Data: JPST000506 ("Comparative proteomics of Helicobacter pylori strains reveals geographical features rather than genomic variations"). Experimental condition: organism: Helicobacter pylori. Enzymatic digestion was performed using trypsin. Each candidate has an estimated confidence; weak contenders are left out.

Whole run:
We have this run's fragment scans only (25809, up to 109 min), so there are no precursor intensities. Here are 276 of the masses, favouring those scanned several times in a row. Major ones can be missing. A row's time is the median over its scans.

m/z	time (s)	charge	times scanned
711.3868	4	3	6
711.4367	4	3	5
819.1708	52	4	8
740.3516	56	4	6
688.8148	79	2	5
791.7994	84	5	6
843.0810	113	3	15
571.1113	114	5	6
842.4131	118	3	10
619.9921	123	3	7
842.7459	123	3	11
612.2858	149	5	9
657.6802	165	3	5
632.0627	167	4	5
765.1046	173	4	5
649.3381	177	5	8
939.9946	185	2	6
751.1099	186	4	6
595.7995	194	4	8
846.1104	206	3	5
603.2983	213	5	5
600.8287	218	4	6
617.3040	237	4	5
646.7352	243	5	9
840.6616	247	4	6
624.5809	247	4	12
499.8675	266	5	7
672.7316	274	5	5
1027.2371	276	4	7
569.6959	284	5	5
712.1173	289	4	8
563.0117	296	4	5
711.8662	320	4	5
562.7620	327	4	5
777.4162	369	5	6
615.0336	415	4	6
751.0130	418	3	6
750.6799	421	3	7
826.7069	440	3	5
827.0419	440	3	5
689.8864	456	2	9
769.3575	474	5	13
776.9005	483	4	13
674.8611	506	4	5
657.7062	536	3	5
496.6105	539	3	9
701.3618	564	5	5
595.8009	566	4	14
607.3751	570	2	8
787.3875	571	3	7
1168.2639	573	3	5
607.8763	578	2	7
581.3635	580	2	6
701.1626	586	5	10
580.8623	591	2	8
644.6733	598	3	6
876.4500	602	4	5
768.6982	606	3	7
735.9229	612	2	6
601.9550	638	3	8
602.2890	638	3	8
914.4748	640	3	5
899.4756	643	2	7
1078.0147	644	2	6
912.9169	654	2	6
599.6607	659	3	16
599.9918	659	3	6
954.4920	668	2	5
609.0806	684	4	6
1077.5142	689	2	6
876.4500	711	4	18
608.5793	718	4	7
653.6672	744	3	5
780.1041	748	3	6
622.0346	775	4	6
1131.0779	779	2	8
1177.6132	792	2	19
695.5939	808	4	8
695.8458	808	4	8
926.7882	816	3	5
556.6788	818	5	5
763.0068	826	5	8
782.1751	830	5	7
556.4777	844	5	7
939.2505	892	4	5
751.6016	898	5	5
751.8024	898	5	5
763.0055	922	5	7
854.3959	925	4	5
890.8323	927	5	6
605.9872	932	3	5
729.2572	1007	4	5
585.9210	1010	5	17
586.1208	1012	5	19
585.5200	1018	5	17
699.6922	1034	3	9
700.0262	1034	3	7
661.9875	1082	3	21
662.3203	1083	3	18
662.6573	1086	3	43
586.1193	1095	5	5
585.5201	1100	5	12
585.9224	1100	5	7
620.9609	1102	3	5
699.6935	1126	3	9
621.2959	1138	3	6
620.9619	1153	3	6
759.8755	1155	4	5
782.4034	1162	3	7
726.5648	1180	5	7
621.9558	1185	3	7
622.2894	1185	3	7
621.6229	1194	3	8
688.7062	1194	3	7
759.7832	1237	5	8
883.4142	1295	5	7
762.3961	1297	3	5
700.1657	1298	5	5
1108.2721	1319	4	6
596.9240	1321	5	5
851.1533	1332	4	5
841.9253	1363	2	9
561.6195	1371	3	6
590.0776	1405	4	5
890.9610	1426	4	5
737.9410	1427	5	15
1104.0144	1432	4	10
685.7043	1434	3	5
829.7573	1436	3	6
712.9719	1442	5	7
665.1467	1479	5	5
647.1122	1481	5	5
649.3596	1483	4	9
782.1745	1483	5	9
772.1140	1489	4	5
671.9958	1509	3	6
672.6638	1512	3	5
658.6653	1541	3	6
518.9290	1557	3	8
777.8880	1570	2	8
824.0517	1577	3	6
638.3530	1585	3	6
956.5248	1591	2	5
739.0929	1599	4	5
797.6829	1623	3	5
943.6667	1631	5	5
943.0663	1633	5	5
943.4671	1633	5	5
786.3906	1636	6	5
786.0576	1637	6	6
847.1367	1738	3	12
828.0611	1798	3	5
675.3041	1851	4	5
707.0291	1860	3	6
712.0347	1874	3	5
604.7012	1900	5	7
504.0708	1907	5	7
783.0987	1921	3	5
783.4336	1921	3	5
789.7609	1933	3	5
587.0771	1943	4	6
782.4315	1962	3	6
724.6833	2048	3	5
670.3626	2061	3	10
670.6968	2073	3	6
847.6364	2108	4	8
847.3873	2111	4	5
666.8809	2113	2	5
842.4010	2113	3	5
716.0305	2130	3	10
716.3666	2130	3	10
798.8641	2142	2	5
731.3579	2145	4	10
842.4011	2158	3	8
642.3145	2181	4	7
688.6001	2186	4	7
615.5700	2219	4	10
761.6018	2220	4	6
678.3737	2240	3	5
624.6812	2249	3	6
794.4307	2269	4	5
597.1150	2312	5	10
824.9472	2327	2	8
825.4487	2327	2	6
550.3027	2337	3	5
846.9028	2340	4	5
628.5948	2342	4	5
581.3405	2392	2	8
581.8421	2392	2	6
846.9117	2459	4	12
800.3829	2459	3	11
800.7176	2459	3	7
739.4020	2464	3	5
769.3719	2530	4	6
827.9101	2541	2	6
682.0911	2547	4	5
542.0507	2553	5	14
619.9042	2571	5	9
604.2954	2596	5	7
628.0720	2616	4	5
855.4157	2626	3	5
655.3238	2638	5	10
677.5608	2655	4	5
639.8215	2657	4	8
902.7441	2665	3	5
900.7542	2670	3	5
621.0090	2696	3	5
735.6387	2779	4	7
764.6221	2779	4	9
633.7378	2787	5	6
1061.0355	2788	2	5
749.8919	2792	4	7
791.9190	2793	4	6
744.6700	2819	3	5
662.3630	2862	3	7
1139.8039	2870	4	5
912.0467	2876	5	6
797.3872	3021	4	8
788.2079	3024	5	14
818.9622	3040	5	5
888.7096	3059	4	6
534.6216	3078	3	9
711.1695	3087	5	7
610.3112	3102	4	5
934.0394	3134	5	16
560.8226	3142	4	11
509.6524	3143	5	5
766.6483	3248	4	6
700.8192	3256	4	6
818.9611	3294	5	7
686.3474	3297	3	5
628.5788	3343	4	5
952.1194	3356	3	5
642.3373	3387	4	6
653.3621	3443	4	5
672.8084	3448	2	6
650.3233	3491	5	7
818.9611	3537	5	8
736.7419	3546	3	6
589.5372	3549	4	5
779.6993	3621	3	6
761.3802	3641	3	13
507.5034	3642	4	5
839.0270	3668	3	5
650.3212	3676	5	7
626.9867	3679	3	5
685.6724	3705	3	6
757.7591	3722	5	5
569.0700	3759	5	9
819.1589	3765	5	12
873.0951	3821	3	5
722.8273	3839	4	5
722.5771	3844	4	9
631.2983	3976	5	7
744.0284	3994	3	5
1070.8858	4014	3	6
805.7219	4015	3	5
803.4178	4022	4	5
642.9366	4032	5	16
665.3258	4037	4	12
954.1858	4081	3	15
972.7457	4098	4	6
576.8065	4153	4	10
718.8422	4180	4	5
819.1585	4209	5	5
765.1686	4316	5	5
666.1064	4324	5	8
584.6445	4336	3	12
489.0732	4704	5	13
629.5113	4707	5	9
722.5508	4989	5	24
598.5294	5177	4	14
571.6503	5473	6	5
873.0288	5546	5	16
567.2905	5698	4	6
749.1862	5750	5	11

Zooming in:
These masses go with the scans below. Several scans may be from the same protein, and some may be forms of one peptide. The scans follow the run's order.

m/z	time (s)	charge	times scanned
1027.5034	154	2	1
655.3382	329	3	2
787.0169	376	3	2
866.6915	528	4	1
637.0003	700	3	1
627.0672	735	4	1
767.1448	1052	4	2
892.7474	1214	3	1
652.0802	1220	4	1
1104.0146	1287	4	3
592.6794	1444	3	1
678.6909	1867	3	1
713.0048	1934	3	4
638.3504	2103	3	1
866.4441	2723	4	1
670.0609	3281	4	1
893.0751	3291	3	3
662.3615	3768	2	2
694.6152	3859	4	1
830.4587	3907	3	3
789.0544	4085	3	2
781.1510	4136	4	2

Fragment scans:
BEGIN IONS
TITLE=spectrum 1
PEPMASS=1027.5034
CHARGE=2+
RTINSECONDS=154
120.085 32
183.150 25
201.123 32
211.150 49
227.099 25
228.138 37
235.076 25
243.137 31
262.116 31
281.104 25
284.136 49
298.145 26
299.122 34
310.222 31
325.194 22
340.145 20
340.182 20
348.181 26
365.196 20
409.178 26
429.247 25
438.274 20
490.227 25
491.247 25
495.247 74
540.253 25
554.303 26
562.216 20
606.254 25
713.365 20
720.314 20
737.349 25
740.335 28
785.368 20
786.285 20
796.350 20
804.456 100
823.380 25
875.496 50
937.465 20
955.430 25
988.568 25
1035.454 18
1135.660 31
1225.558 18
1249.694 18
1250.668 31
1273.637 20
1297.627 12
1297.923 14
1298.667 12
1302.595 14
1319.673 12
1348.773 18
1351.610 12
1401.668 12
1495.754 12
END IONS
Best hit: NLEDSM[Oxidation]VNFLAPLVFNSK (prob. 0.99)
Labelled peaks: b2 = 228.138, b3-NH3 = 340.145, y3 = 348.181, internal FLAP = 429.247, y4 = 495.247, y7 = 804.456, y8 = 875.496, y9 = 988.568, y10 = 1135.660, y11 = 1249.694, y12 = 1348.773

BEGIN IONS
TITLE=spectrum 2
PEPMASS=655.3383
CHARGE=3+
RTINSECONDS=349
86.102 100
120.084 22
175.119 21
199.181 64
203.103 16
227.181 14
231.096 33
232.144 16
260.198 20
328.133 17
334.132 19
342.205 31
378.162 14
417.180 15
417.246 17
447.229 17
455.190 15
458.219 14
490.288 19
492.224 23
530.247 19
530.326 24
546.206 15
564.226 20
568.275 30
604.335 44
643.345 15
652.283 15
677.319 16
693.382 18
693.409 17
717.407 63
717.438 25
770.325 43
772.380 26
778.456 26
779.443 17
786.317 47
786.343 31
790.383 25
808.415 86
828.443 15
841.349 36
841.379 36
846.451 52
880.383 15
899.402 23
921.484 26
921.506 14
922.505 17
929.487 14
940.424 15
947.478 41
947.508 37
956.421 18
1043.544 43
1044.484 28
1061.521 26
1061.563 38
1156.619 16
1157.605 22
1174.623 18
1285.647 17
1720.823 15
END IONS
Best hit: ILDAFTELNTELNTELK (prob. 0.99)
Labelled peaks: a2 = 199.181, y2 = 260.198, b3 = 342.205, y4 = 490.288, y5 = 604.335, b6-H2O = 643.345, y6 = 717.407, b7-H2O = 772.380, b7 = 790.383, y7-H2O = 828.443, y7 = 846.451, y8-H2O = 929.487, y8 = 947.508, y9-H2O = 1043.544, y9 = 1061.563, y10-H2O = 1156.619, y10-NH3 = 1157.605, y10 = 1174.623, y11-H2O = 1285.647, y15-NH3 = 1720.823

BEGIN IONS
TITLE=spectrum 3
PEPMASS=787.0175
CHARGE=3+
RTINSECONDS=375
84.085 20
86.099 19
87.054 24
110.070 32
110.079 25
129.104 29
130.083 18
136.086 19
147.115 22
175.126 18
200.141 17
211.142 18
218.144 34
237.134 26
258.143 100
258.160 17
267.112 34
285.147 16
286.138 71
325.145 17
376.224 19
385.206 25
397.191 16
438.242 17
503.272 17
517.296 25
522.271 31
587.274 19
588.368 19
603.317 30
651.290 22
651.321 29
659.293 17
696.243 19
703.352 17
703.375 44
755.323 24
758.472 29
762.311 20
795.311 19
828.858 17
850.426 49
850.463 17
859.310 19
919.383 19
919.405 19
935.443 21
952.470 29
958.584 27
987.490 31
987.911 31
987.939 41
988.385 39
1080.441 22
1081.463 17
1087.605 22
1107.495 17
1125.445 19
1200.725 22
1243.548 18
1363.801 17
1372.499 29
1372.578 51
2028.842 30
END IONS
Best hit: [Carbamidomethyl]-DLVHEANEDYEHFWGELAK (prob. 0.60) or D[Carbamidomethyl]LVHEANEDYEHFWGELAK (prob. 0.10)
Labelled peaks for the first candidate: Imm-L/I = 86.099, Imm-N = 87.054, Imm-H = 110.070, y1-H2O = 129.104, y1 = 147.115, y2-H2O = 200.141, a2 = 258.143, b2 = 286.138, b3 = 385.206, y5 = 517.296, b4 = 522.271, b5 = 651.321, y6 = 703.375, b12^2+ = 755.323, b13^2+ = 828.858, y15^2+ = 919.405, y8 = 987.490, y16^2+ = 987.939, b9 = 1080.441, b11 = 1372.578, b16 = 2028.842

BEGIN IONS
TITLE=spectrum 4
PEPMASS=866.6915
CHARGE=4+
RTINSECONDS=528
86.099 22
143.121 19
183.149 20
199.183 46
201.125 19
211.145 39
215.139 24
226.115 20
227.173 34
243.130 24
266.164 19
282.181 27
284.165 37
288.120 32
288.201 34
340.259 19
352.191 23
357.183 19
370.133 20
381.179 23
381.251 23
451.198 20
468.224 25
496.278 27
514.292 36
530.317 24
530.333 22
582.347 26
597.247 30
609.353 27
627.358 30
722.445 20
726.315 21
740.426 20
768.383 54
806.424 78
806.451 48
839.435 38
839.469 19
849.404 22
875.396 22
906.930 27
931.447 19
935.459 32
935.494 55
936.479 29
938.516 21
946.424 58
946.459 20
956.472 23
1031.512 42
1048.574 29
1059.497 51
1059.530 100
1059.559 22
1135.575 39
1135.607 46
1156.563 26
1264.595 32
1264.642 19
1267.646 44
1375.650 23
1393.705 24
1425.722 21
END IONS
Best hit: ANGRAPYTDLPIAVLVN[Deamidated]GGSASASEIVAGALQDHK (prob. 0.85)
Labelled peaks: y2 = 284.165, y3-H2O = 381.179, y7 = 768.383, y8 = 839.435, y18^2+ = 849.404, y19^2+ = 906.930, y9 = 938.516, b9 = 946.424, y20^2+ = 956.472, a10 = 1031.512, b10 = 1059.530, b11 = 1156.563, y12 = 1267.646, y14 = 1425.722

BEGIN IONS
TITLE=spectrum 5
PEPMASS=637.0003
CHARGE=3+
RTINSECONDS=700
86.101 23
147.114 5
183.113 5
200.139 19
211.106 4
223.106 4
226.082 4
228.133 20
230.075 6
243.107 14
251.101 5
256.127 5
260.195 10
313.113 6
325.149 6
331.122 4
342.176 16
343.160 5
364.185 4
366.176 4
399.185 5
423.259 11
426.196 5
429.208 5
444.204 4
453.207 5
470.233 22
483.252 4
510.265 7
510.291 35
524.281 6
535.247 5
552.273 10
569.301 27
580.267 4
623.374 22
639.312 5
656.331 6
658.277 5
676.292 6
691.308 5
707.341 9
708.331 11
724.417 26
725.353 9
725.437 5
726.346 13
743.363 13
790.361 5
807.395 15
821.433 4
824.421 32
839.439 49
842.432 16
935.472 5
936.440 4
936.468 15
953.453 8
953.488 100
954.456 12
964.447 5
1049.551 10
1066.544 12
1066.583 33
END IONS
Best hit: NLNQVSSVINDTISYLK picked at isotope +1 (prob. 0.90)
Labelled peaks: y1 = 147.114, a2 = 200.139, b2-NH3 = 211.106, internal SY-CO = 223.106, b2 = 228.133, internal ND = 230.075, internal NQ = 243.107, internal SY = 251.101, y2 = 260.195, internal NDT-H2O = 313.113, b3-NH3 = 325.149, internal NDT = 331.122, b3 = 342.176, internal IND = 343.160, internal ISY = 364.185, y3 = 423.259, internal NQVS = 429.208, internal INDT = 444.204, b4-NH3 = 453.207, b4 = 470.233, y4 = 510.291, b5-NH3 = 552.273, b5 = 569.301, y5 = 623.374, b6-NH3 = 639.312, b6 = 656.331, y6 = 724.417, b7-H2O = 725.353, b7-NH3 = 726.346, b7 = 743.363, y7-H2O = 821.433, b8-H2O = 824.421, y7 = 839.439, b8 = 842.432, y8-H2O = 935.472, y8-NH3 = 936.468, y8 = 953.488, y9-NH3 = 1049.551, y9 = 1066.583

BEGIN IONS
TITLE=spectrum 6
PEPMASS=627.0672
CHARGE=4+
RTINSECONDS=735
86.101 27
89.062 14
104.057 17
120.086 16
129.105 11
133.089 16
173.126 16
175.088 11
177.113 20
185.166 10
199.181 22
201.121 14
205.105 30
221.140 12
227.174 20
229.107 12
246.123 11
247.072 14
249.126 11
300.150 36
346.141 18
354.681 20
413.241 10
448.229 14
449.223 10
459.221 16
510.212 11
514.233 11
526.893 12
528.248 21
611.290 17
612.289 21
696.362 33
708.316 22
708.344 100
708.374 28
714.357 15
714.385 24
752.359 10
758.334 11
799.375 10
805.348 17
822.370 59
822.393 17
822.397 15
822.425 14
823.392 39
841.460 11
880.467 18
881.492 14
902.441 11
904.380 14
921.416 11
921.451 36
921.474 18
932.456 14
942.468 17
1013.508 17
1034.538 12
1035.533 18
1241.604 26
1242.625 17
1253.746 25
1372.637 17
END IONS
Best hit: LIGQTNSPMALDMVLVNPYC[Carbamidomethyl]LR (prob. 0.99)
Labelled peaks: a2 = 199.181, b2 = 227.174, internal DMV = 346.141, y5^2+ = 354.681, y3 = 448.229, internal LDMV = 459.221, internal PMALD = 528.248, y4 = 611.290, b7-H2O = 696.362, y5 = 708.344, b7 = 714.385, y6-NH3 = 805.348, y6 = 822.393, y7 = 921.451, b9 = 942.468, b10 = 1013.508, y8 = 1034.538, b12 = 1241.604, b13 = 1372.637

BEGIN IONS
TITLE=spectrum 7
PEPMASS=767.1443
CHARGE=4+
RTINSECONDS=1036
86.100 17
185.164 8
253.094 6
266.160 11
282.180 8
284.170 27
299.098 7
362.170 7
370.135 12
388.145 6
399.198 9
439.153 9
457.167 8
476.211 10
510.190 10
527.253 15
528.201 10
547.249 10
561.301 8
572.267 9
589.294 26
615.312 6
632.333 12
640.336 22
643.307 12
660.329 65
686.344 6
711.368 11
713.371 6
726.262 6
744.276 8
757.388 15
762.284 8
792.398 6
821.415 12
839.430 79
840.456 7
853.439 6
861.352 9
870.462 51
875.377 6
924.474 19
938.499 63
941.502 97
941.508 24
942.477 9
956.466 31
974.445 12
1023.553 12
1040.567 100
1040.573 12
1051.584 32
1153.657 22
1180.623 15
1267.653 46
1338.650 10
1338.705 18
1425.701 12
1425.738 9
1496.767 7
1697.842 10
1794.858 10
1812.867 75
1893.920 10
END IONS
Relative to scan 4, this peptide measures about 398.19 Da lighter. Recurring here: that scan's y2, y8, y9, y12 and y20^2+.
Best hit: APYTDLPIAVLVN[Deamidated]GGSASASEIVAGALQDHK (prob. 0.90)
Labelled peaks: internal DH = 253.094, y2-H2O = 266.160, internal PIA = 282.180, y2 = 284.170, internal PYT = 362.170, y3 = 399.198, y4 = 527.253, y5 = 640.336, b6-H2O = 643.307, y6 = 711.368, y14^2+ = 713.371, y16^2+ = 792.398, y8-H2O = 821.415, y8 = 839.430, b8-H2O = 853.439, b9-H2O = 924.474, y9 = 938.499, b9 = 942.477, y20^2+ = 956.466, b10-H2O = 1023.553, y10 = 1051.584, y11 = 1180.623, y12 = 1267.653, y13 = 1338.705, b14 = 1425.738, y15 = 1496.767, y18 = 1697.842, y19-H2O = 1794.858, y19 = 1812.867, y20-H2O = 1893.920

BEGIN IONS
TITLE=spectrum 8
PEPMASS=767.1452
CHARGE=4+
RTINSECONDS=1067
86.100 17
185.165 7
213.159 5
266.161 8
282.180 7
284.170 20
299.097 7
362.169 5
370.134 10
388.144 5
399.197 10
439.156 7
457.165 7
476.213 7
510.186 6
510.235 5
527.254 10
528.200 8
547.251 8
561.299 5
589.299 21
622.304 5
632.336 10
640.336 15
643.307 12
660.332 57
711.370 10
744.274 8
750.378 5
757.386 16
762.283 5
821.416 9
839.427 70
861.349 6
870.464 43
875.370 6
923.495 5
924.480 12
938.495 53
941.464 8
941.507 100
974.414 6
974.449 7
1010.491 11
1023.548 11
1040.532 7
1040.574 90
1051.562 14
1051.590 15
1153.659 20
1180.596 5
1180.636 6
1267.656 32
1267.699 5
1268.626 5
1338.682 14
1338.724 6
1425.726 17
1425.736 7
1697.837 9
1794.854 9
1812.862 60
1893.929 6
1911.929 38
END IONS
Best hit: APYTDLPIAVLVNGGSASASEIVAGALQDHK picked at isotope +1 (prob. 0.50) or APYTDLPIAVLVN[Deamidated]GGSASASEIVAGALQDHK (prob. 0.35)
Labelled peaks for the first candidate: y2-H2O = 266.161, internal PIA = 282.180, y2 = 284.170, internal PYT = 362.169, y3 = 399.197, y4-NH3 = 510.235, y4 = 527.254, y5 = 640.336, b6-H2O = 643.307, y6 = 711.370, y7-H2O = 750.378, y8-H2O = 821.416, y8 = 839.427, b9-H2O = 924.480, y9 = 938.495, b10-H2O = 1023.548, y10 = 1051.590, y11 = 1180.636, y12 = 1267.656, y13 = 1338.682, y14 = 1425.736, y18 = 1697.837, y19-NH3 = 1794.854, y20-NH3 = 1893.929

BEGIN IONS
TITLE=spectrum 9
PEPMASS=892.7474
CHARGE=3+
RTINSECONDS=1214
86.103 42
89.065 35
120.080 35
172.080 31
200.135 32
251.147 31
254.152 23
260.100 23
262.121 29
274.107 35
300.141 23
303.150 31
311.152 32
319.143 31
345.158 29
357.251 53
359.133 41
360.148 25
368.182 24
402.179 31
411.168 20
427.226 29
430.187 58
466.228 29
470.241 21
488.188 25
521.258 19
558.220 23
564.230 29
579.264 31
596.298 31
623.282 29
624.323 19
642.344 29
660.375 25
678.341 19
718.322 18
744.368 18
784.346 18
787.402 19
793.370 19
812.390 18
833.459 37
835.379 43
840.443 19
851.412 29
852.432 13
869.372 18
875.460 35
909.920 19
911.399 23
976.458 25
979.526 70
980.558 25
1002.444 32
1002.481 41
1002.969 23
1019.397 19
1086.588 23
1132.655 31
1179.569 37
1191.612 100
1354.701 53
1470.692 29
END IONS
Best hit: NGFGAQVALSMMDYPDFGFRDPLK (prob. 0.90)
Labelled peaks: Imm-F = 120.080, internal GFG = 262.121, b3 = 319.143, y3 = 357.251, b4-NH3 = 359.133, b6-NH3 = 558.220, b9-H2O = 840.443, y15^2+ = 909.920, y8 = 979.526, y21^2+ = 1179.569, y10 = 1191.612, y11 = 1354.701

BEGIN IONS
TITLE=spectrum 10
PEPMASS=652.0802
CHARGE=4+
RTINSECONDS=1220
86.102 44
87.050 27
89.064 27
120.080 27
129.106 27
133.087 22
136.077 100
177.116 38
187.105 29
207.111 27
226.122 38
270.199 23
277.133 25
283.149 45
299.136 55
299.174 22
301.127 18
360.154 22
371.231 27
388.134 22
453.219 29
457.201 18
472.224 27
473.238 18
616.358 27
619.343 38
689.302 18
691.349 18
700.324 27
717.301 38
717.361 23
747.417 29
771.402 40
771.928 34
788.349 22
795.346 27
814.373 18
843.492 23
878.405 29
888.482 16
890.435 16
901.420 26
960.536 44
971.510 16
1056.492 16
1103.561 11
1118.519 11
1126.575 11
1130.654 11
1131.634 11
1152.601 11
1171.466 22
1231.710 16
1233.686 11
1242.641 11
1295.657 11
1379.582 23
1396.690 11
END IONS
Best hit: ITSNADDIAYYFTGIVNKPFDIK (prob. 0.90)
Labelled peaks: Imm-F = 120.080, Imm-Y = 136.077, internal PFD = 360.154, internal PFDI = 473.238, y11^2+ = 616.358, y5 = 619.343, b7 = 717.301, y15^2+ = 888.482, b9 = 901.420, y8 = 960.536, y10 = 1130.654, y20^2+ = 1152.601, y11 = 1231.710

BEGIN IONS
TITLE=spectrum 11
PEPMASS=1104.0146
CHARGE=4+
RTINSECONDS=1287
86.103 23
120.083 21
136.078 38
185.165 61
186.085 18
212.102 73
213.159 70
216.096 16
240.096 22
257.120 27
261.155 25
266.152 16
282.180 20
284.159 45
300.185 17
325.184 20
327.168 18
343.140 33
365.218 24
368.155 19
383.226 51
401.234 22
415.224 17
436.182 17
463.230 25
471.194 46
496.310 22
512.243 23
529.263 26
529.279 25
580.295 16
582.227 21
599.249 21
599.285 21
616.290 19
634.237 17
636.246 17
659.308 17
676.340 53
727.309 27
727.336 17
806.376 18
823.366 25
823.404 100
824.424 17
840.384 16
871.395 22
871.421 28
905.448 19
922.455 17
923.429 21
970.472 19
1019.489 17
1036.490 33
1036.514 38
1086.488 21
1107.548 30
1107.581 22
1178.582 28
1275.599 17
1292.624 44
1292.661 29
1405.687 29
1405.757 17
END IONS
Best hit: no confident match

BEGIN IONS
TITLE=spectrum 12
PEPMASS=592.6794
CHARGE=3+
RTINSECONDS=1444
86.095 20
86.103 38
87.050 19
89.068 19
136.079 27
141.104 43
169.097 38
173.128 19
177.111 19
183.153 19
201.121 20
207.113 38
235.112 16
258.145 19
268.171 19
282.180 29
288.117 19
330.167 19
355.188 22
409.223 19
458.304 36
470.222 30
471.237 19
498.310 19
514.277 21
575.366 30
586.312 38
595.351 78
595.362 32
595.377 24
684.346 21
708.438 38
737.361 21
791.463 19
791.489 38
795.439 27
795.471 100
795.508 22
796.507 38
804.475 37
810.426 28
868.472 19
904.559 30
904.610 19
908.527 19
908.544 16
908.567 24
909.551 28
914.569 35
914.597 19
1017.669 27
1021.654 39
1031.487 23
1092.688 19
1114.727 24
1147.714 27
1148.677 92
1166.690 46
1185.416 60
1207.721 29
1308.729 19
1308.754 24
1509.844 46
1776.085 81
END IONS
Best hit: PAVSITDALLSLHALVR (prob. 0.99)
Labelled peaks: Imm-L/I = 86.095, a2 = 141.104, b2 = 169.097, internal AVS = 258.145, internal TDA = 288.117, internal ITD = 330.167, y4 = 458.304, y11-H2O^2+ = 595.351, y5 = 595.362, b7 = 684.346, y6 = 708.438, y7 = 795.471, y15^2+ = 804.475, b9 = 868.472, y8 = 908.567, y9 = 1021.654, y10 = 1092.688, y11 = 1207.721, y12 = 1308.754

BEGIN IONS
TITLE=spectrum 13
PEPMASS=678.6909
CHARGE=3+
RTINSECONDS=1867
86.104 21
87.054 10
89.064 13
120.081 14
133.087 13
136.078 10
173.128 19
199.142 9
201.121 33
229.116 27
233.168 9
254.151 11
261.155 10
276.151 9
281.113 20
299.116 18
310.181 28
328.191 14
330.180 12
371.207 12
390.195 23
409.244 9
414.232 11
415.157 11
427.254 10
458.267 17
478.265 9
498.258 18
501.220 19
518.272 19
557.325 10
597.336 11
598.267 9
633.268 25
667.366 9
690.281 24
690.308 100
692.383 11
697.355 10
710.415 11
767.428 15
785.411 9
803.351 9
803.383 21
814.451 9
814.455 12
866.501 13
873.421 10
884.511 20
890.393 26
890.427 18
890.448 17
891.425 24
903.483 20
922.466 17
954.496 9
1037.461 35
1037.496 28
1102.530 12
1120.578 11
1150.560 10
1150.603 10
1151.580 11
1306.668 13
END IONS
Best hit: EVVVSTLGVLFSLGDQNEK (prob. 0.99)
Labelled peaks: Imm-N = 87.054, Imm-F = 120.081, internal VV = 199.142, a2 = 201.121, b2 = 229.116, y2 = 276.151, b3-H2O = 310.181, b3 = 328.191, y3 = 390.195, b4-H2O = 409.244, internal GDQN = 415.157, b4 = 427.254, b6-H2O = 597.336, y6 = 690.308, b7-H2O = 710.415, b8-H2O = 767.428, y7 = 803.383, b9-H2O = 866.501, b9 = 884.511, y8 = 890.427, y17^2+ = 903.483, y9 = 1037.496, y10 = 1150.560, y12 = 1306.668

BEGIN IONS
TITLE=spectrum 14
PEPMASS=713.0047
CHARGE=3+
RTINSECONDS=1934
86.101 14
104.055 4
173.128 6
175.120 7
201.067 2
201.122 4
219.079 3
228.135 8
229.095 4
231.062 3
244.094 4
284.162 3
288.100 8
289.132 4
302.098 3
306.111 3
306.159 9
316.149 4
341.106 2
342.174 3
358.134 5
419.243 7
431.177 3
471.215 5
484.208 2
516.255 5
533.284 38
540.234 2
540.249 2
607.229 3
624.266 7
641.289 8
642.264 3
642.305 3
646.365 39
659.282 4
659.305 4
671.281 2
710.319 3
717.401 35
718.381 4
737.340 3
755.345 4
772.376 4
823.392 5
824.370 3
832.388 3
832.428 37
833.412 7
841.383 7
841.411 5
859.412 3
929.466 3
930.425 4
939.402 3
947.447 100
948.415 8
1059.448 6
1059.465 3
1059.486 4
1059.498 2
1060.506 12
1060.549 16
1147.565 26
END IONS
Best hit: INNESTLSMSIDDAINLMR (prob. 0.99)
Labelled peaks: Imm-M = 104.055, internal LS-CO = 173.128, y1 = 175.120, internal SM-H2O = 201.067, internal LS = 201.122, internal SM = 219.079, b2 = 228.135, internal DD = 231.062, internal NE = 244.094, internal SMS-H2O = 288.100, y2-NH3 = 289.132, internal DDA = 302.098, internal SMS = 306.111, y2 = 306.159, internal SID = 316.149, b3 = 342.174, internal NNE = 358.134, y3 = 419.243, internal SIDD = 431.177, b4 = 471.215, y4-NH3 = 516.255, y4 = 533.284, b5-H2O = 540.249, b6-H2O = 641.289, b6-NH3 = 642.264, y5 = 646.365, b6 = 659.305, y6 = 717.401, b7-NH3 = 755.345, b7 = 772.376, y7 = 832.428, b8-H2O = 841.411, b8 = 859.412, y8-H2O = 929.466, y8-NH3 = 930.425, y8 = 947.447, b10-H2O = 1059.486, y9 = 1060.549, y10 = 1147.565

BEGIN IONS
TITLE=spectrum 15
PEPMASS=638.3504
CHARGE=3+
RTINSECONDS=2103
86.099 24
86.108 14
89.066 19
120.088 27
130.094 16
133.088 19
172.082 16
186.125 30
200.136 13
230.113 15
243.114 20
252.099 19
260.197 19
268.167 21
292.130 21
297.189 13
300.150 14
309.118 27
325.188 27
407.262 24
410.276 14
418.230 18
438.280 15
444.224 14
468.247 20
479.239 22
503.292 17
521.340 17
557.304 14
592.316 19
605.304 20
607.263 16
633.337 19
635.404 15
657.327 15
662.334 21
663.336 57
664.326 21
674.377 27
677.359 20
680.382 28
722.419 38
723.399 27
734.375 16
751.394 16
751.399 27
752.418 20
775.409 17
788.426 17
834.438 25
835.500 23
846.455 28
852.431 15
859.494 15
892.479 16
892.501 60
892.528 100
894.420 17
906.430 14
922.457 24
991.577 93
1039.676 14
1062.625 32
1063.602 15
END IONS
Best hit: GNPGGLLNQAVGLSN[Deamidated]LFIK (prob. 0.50)
Labelled peaks: Imm-L/I = 86.099, b3-NH3 = 252.099, y2 = 260.197, b4-NH3 = 309.118, internal PGGL = 325.188, y3 = 407.262, b7-NH3 = 592.316, y6 = 722.419, y7 = 835.500, y8 = 892.501, b10 = 922.457, y9 = 991.577, y10 = 1062.625

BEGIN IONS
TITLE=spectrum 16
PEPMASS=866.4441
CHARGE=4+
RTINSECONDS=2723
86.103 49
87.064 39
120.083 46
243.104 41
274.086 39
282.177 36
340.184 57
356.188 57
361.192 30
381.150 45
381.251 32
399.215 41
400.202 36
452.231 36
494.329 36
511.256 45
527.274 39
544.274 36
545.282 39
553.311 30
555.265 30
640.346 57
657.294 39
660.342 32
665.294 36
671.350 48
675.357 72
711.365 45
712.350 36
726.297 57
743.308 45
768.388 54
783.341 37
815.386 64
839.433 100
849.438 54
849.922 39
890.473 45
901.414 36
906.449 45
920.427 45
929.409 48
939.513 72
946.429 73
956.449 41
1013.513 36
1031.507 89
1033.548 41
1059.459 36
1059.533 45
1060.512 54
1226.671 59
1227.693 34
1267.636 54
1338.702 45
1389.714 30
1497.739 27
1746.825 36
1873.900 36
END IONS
Relative to scan 4, the neutral mass is about 0.99 Da lighter. The peaks in common include that scan's b9, b10, y7 and y8. Moved by the same mass, divided by the ion's charge: that scan's y19^2+ to 906.449.
Best hit: ANGRAPYTDLPIAVLVNGGSASASEIVAGALQDHK (prob. 0.90)
Labelled peaks: b3 = 243.104, y6^2+ = 356.188, internal QDH = 381.150, internal PIAV = 381.251, b4 = 399.215, b5-H2O = 452.231, y5 = 640.346, y21^3+ = 675.357, y6 = 711.365, b7-H2O = 712.350, y7 = 768.388, y8 = 839.433, y18^2+ = 849.438, y19^2+ = 906.449, b9-NH3 = 929.409, b9 = 946.429, b10 = 1059.533, y13 = 1338.702

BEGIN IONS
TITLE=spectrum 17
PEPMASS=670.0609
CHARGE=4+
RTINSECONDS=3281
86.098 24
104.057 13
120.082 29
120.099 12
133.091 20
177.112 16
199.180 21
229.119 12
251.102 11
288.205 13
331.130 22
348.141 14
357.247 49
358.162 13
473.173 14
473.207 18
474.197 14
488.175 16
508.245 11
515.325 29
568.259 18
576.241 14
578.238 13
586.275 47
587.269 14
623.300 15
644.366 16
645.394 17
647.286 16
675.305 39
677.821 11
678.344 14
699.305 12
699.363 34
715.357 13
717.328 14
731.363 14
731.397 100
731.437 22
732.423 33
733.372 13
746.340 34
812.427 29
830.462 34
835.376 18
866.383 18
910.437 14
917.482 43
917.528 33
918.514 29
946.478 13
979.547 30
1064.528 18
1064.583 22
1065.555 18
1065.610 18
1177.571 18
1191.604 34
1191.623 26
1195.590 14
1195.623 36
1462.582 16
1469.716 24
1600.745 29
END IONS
Best hit: N[Deamidated]GFGAQVALSMMDYPDFGFRDPLK (prob. 0.40)
Labelled peaks: Imm-L/I = 86.098, Imm-F = 120.082, y3 = 357.247, b6 = 576.241, b7 = 675.305, b8 = 746.340, y14^2+ = 866.383, b10 = 946.478, y8 = 979.547, y10 = 1191.623, y12 = 1469.716, y13 = 1600.745

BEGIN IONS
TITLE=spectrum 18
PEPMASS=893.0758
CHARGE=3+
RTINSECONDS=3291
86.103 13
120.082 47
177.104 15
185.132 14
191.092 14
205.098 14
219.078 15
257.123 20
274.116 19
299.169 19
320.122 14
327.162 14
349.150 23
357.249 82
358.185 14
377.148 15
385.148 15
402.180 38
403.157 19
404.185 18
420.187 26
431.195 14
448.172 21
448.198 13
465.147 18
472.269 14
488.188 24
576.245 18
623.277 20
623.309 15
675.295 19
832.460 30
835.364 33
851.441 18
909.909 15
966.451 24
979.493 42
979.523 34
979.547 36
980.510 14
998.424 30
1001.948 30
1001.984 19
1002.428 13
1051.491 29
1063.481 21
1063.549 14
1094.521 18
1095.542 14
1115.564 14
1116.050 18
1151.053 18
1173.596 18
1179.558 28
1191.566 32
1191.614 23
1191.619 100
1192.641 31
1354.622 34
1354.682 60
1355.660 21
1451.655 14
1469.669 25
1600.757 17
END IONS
Compared with scan 9, this peptide measures about 0.99 Da heavier. The peaks in common include that scan's y3, y8, y10, y11, y15^2+ and y21^2+. Moved by the same mass: that scan's b3 to 320.122.
Best hit: N[Deamidated]GFGAQVALSMMDYPDFGFRDPLK (prob. 0.95)
Labelled peaks: Imm-F = 120.082, internal GAQ = 257.123, internal AQV = 299.169, b3 = 320.122, a4 = 349.150, y3 = 357.249, b4 = 377.148, internal SMMD = 465.147, y4 = 472.269, b6 = 576.245, y7 = 832.460, y15^2+ = 909.909, y16^2+ = 966.451, y8 = 979.547, y17^2+ = 1001.984, y18^2+ = 1051.491, y20^2+ = 1151.053, y10-H2O = 1173.596, y21^2+ = 1179.558, y10 = 1191.614, y11 = 1354.682, y13 = 1600.757

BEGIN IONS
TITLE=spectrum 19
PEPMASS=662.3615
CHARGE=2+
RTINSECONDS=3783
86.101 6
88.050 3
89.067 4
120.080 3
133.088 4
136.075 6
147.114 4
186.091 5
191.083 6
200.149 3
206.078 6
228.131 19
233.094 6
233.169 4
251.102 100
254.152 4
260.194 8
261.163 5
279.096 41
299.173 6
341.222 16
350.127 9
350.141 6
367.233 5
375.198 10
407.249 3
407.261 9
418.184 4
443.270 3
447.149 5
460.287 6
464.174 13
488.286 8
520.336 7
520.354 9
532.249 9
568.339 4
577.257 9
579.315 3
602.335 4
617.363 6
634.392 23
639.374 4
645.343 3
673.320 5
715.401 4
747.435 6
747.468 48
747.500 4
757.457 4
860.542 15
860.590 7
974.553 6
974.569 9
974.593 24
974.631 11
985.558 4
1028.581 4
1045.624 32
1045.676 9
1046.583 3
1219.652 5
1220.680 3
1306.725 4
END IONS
Best hit: DYANIINLFLK (prob. 0.99)
Labelled peaks: Imm-F = 120.080, Imm-Y = 136.075, y1 = 147.114, internal NI = 228.131, a2 = 251.102, y2 = 260.194, b2 = 279.096, b3 = 350.141, internal NLF = 375.198, y3 = 407.261, b4-NH3 = 447.149, b4 = 464.174, internal INLF = 488.286, y4 = 520.354, b5 = 577.257, y5-NH3 = 617.363, y5 = 634.392, b6-NH3 = 673.320, y6 = 747.468, y7 = 860.542, y8 = 974.593, y9 = 1045.624

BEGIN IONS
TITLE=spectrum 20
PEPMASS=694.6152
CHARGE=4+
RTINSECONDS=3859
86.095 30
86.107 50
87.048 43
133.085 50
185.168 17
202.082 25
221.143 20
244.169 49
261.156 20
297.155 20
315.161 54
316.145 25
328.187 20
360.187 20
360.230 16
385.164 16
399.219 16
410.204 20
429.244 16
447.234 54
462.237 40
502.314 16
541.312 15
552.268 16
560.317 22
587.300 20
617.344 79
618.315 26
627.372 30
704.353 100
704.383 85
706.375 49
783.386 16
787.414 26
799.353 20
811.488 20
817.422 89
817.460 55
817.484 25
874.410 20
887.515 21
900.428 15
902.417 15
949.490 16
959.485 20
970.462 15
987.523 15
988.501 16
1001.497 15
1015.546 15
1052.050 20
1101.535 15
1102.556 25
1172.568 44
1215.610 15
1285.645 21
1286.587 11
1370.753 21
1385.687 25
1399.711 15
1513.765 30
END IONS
Best hit: NSLFVLPYEQREALNALISGISNAR (prob. 0.90)
Labelled peaks: Imm-L/I = 86.095, b2 = 202.082, b3-H2O = 297.155, b3 = 315.161, internal LFV = 360.230, y4 = 447.234, b4 = 462.237, y5 = 560.317, y6 = 617.344, y14-NH3^2+ = 706.375, y8 = 817.460

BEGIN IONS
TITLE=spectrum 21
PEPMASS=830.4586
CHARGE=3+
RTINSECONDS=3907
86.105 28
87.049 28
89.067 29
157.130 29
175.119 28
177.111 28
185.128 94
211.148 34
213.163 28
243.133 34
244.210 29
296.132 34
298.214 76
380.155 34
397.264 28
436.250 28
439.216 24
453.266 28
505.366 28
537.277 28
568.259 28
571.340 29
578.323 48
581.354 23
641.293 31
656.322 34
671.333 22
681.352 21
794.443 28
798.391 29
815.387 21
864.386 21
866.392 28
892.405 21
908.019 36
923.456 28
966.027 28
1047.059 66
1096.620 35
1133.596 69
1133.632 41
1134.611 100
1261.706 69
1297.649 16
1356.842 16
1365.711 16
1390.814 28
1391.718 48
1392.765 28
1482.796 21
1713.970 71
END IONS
Best hit: LALVYDTPLLEKPLEIIETYR (prob. 0.99)
Labelled peaks: y1 = 175.119, b2 = 185.128, b3 = 298.214, y5 = 681.352, y6 = 794.443, y15^2+ = 908.019, y17^2+ = 1047.059, y9 = 1133.632, y10 = 1261.706, y14 = 1713.970

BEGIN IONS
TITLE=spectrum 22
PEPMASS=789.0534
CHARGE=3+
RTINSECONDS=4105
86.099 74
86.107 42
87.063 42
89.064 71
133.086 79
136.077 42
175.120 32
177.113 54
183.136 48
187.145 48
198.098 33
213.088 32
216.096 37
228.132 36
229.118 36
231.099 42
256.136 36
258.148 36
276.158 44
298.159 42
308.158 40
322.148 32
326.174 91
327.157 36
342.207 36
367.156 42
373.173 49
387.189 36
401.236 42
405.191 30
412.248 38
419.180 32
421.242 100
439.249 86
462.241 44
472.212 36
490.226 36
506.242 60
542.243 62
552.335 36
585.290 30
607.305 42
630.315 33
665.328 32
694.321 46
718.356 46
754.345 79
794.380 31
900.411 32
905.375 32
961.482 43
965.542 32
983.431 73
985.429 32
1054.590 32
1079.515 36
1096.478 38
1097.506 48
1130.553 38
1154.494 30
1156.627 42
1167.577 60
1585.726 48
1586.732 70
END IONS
Best hit: [Gln->pyro-Glu]-QITIIDLPGTYALNDFTTEEK (prob. 0.90)
Labelled peaks: Imm-Y = 136.077, y2-H2O = 258.148, y2 = 276.158, b3-H2O = 308.158, b3 = 326.174, y3-H2O = 387.189, y3 = 405.191, b4-H2O = 421.242, b4 = 439.249, internal LNDF = 490.226, y4 = 506.242, b5 = 552.335, y5 = 607.305, y6 = 754.345, y8 = 983.431, y14 = 1585.726, y14 isotope = 1586.732

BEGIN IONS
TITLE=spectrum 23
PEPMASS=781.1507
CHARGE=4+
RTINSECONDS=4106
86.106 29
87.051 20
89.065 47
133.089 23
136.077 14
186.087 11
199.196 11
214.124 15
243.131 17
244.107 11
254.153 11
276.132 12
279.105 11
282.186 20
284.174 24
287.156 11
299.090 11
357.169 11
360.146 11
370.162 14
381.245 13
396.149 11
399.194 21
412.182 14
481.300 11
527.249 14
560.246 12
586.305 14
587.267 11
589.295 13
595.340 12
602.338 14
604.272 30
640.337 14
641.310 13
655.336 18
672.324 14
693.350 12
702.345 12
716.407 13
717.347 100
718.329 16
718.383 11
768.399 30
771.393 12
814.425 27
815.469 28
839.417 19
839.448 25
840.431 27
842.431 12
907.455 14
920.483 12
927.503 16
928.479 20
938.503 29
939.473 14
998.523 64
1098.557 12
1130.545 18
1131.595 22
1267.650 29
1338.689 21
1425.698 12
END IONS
Best hit: [Carbamidomethyl]-APYTDLPIAVLVNGGSASASEIVAGALQDHK (prob. 0.35)
Labelled peaks: Imm-Y = 136.077, y2 = 284.174, internal PIAV = 381.245, y3 = 399.194, y4 = 527.249, y5 = 640.337, b6 = 718.329, y7 = 768.399, y8 = 839.448, y18-H2O^2+ = 840.431, y9-H2O = 920.483, b8 = 928.479, y9 = 938.503, y30^3+ = 998.523, y12 = 1267.650, y13 = 1338.689

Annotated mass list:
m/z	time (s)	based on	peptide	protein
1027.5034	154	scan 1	NLEDSM[Oxidation]VNFLAPLVFNSK	fliW1
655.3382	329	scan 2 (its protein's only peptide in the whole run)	ILDAFTELNTELNTELK	Restriction endonuclease subunit S (A0A438ZMH0) (rests on one peptide)
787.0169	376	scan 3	[Carbamidomethyl]-DLVHEANEDYEHFWGELAK (uncertain)	a variant or close relative of acsA, if the peptide is right
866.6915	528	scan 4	ANGRAPYTDLPIAVLVN[Deamidated]GGSASASEIVAGALQDHK	PDZ domain-containing protein (A0A7K1NZ75) (or a close relative)
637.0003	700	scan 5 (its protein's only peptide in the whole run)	NLNQVSSVINDTISYLK picked at isotope +1	Outer membrane protein (A0A7K1NYW6) (rests on one peptide)
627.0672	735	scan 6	LIGQTNSPMALDMVLVNPYC[Carbamidomethyl]LR	fliW1
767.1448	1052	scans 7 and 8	APYTDLPIAVLVN[Deamidated]GGSASASEIVAGALQDHK	PDZ domain-containing protein (A0A7K1NZ75) (or a close relative)
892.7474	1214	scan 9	NGFGAQVALSMMDYPDFGFRDPLK	fliW1
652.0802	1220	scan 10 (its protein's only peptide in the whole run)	ITSNADDIAYYFTGIVNKPFDIK	Ligand-gated channel (A0A496JCD6) (rests on one peptide)
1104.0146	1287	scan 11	unlabelled	-
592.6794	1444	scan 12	PAVSITDALLSLHALVR	Permease (A0ABD6QY21)
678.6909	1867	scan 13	EVVVSTLGVLFSLGDQNEK	feoB
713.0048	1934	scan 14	INNESTLSMSIDDAINLMR	PDZ domain-containing protein (A0A7K1NZ75)
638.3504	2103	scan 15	GNPGGLLNQAVGLSN[Deamidated]LFIK (only a guess)	PDZ domain-containing protein (A0A7K1NZ75), if the peptide is right
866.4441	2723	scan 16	ANGRAPYTDLPIAVLVNGGSASASEIVAGALQDHK	PDZ domain-containing protein (A0A7K1NZ75) (or a close relative)
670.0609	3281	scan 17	N[Deamidated]GFGAQVALSMMDYPDFGFRDPLK (only a guess)	fliW1, if the peptide is right
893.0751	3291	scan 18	N[Deamidated]GFGAQVALSMMDYPDFGFRDPLK	fliW1
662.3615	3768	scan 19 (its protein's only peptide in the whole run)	DYANIINLFLK	Alpha/beta hydrolase (A0AB37V2P7) (rests on one peptide)
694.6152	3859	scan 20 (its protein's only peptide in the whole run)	NSLFVLPYEQREALNALISGISNAR	a variant or close relative of phospholipase D (A0A7K1NYJ6) (rests on one peptide)
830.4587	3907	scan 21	LALVYDTPLLEKPLEIIETYR	Succinyldiaminopimelate transaminase (A0A7K1P1V2)
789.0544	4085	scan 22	[Gln->pyro-Glu]-QITIIDLPGTYALNDFTTEEK	feoB
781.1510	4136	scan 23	[Carbamidomethyl]-APYTDLPIAVLVNGGSASASEIVAGALQDHK (only a guess)	PDZ domain-containing protein (A0A7K1NZ75) (or a close relative), if the peptide is right

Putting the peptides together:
- Scans 1, 6, 9 and 18: 3 peptides of Flagellar assembly factor FliW (fliW1, A0AAD1G3J8). These scans cover residues 30-51 and 84-125 of its 135 residues. Scan 17 may belong here too.
- Scans 4, 7, 8, 14 and 16: 3 peptides of PDZ domain-containing protein (F7218_02155, A0A7K1NZ75). These scans cover residues 149-167 and 284-318 of its 459 residues. 2 of the peptides could also come from a close relative. Scans 15 and 23 may belong here too.
- Scans 13 and 22: 2 peptides of Ferrous iron transport protein B (feoB, A0A7K1P232). These scans cover residues 51-71 and 551-569 of its 642 residues.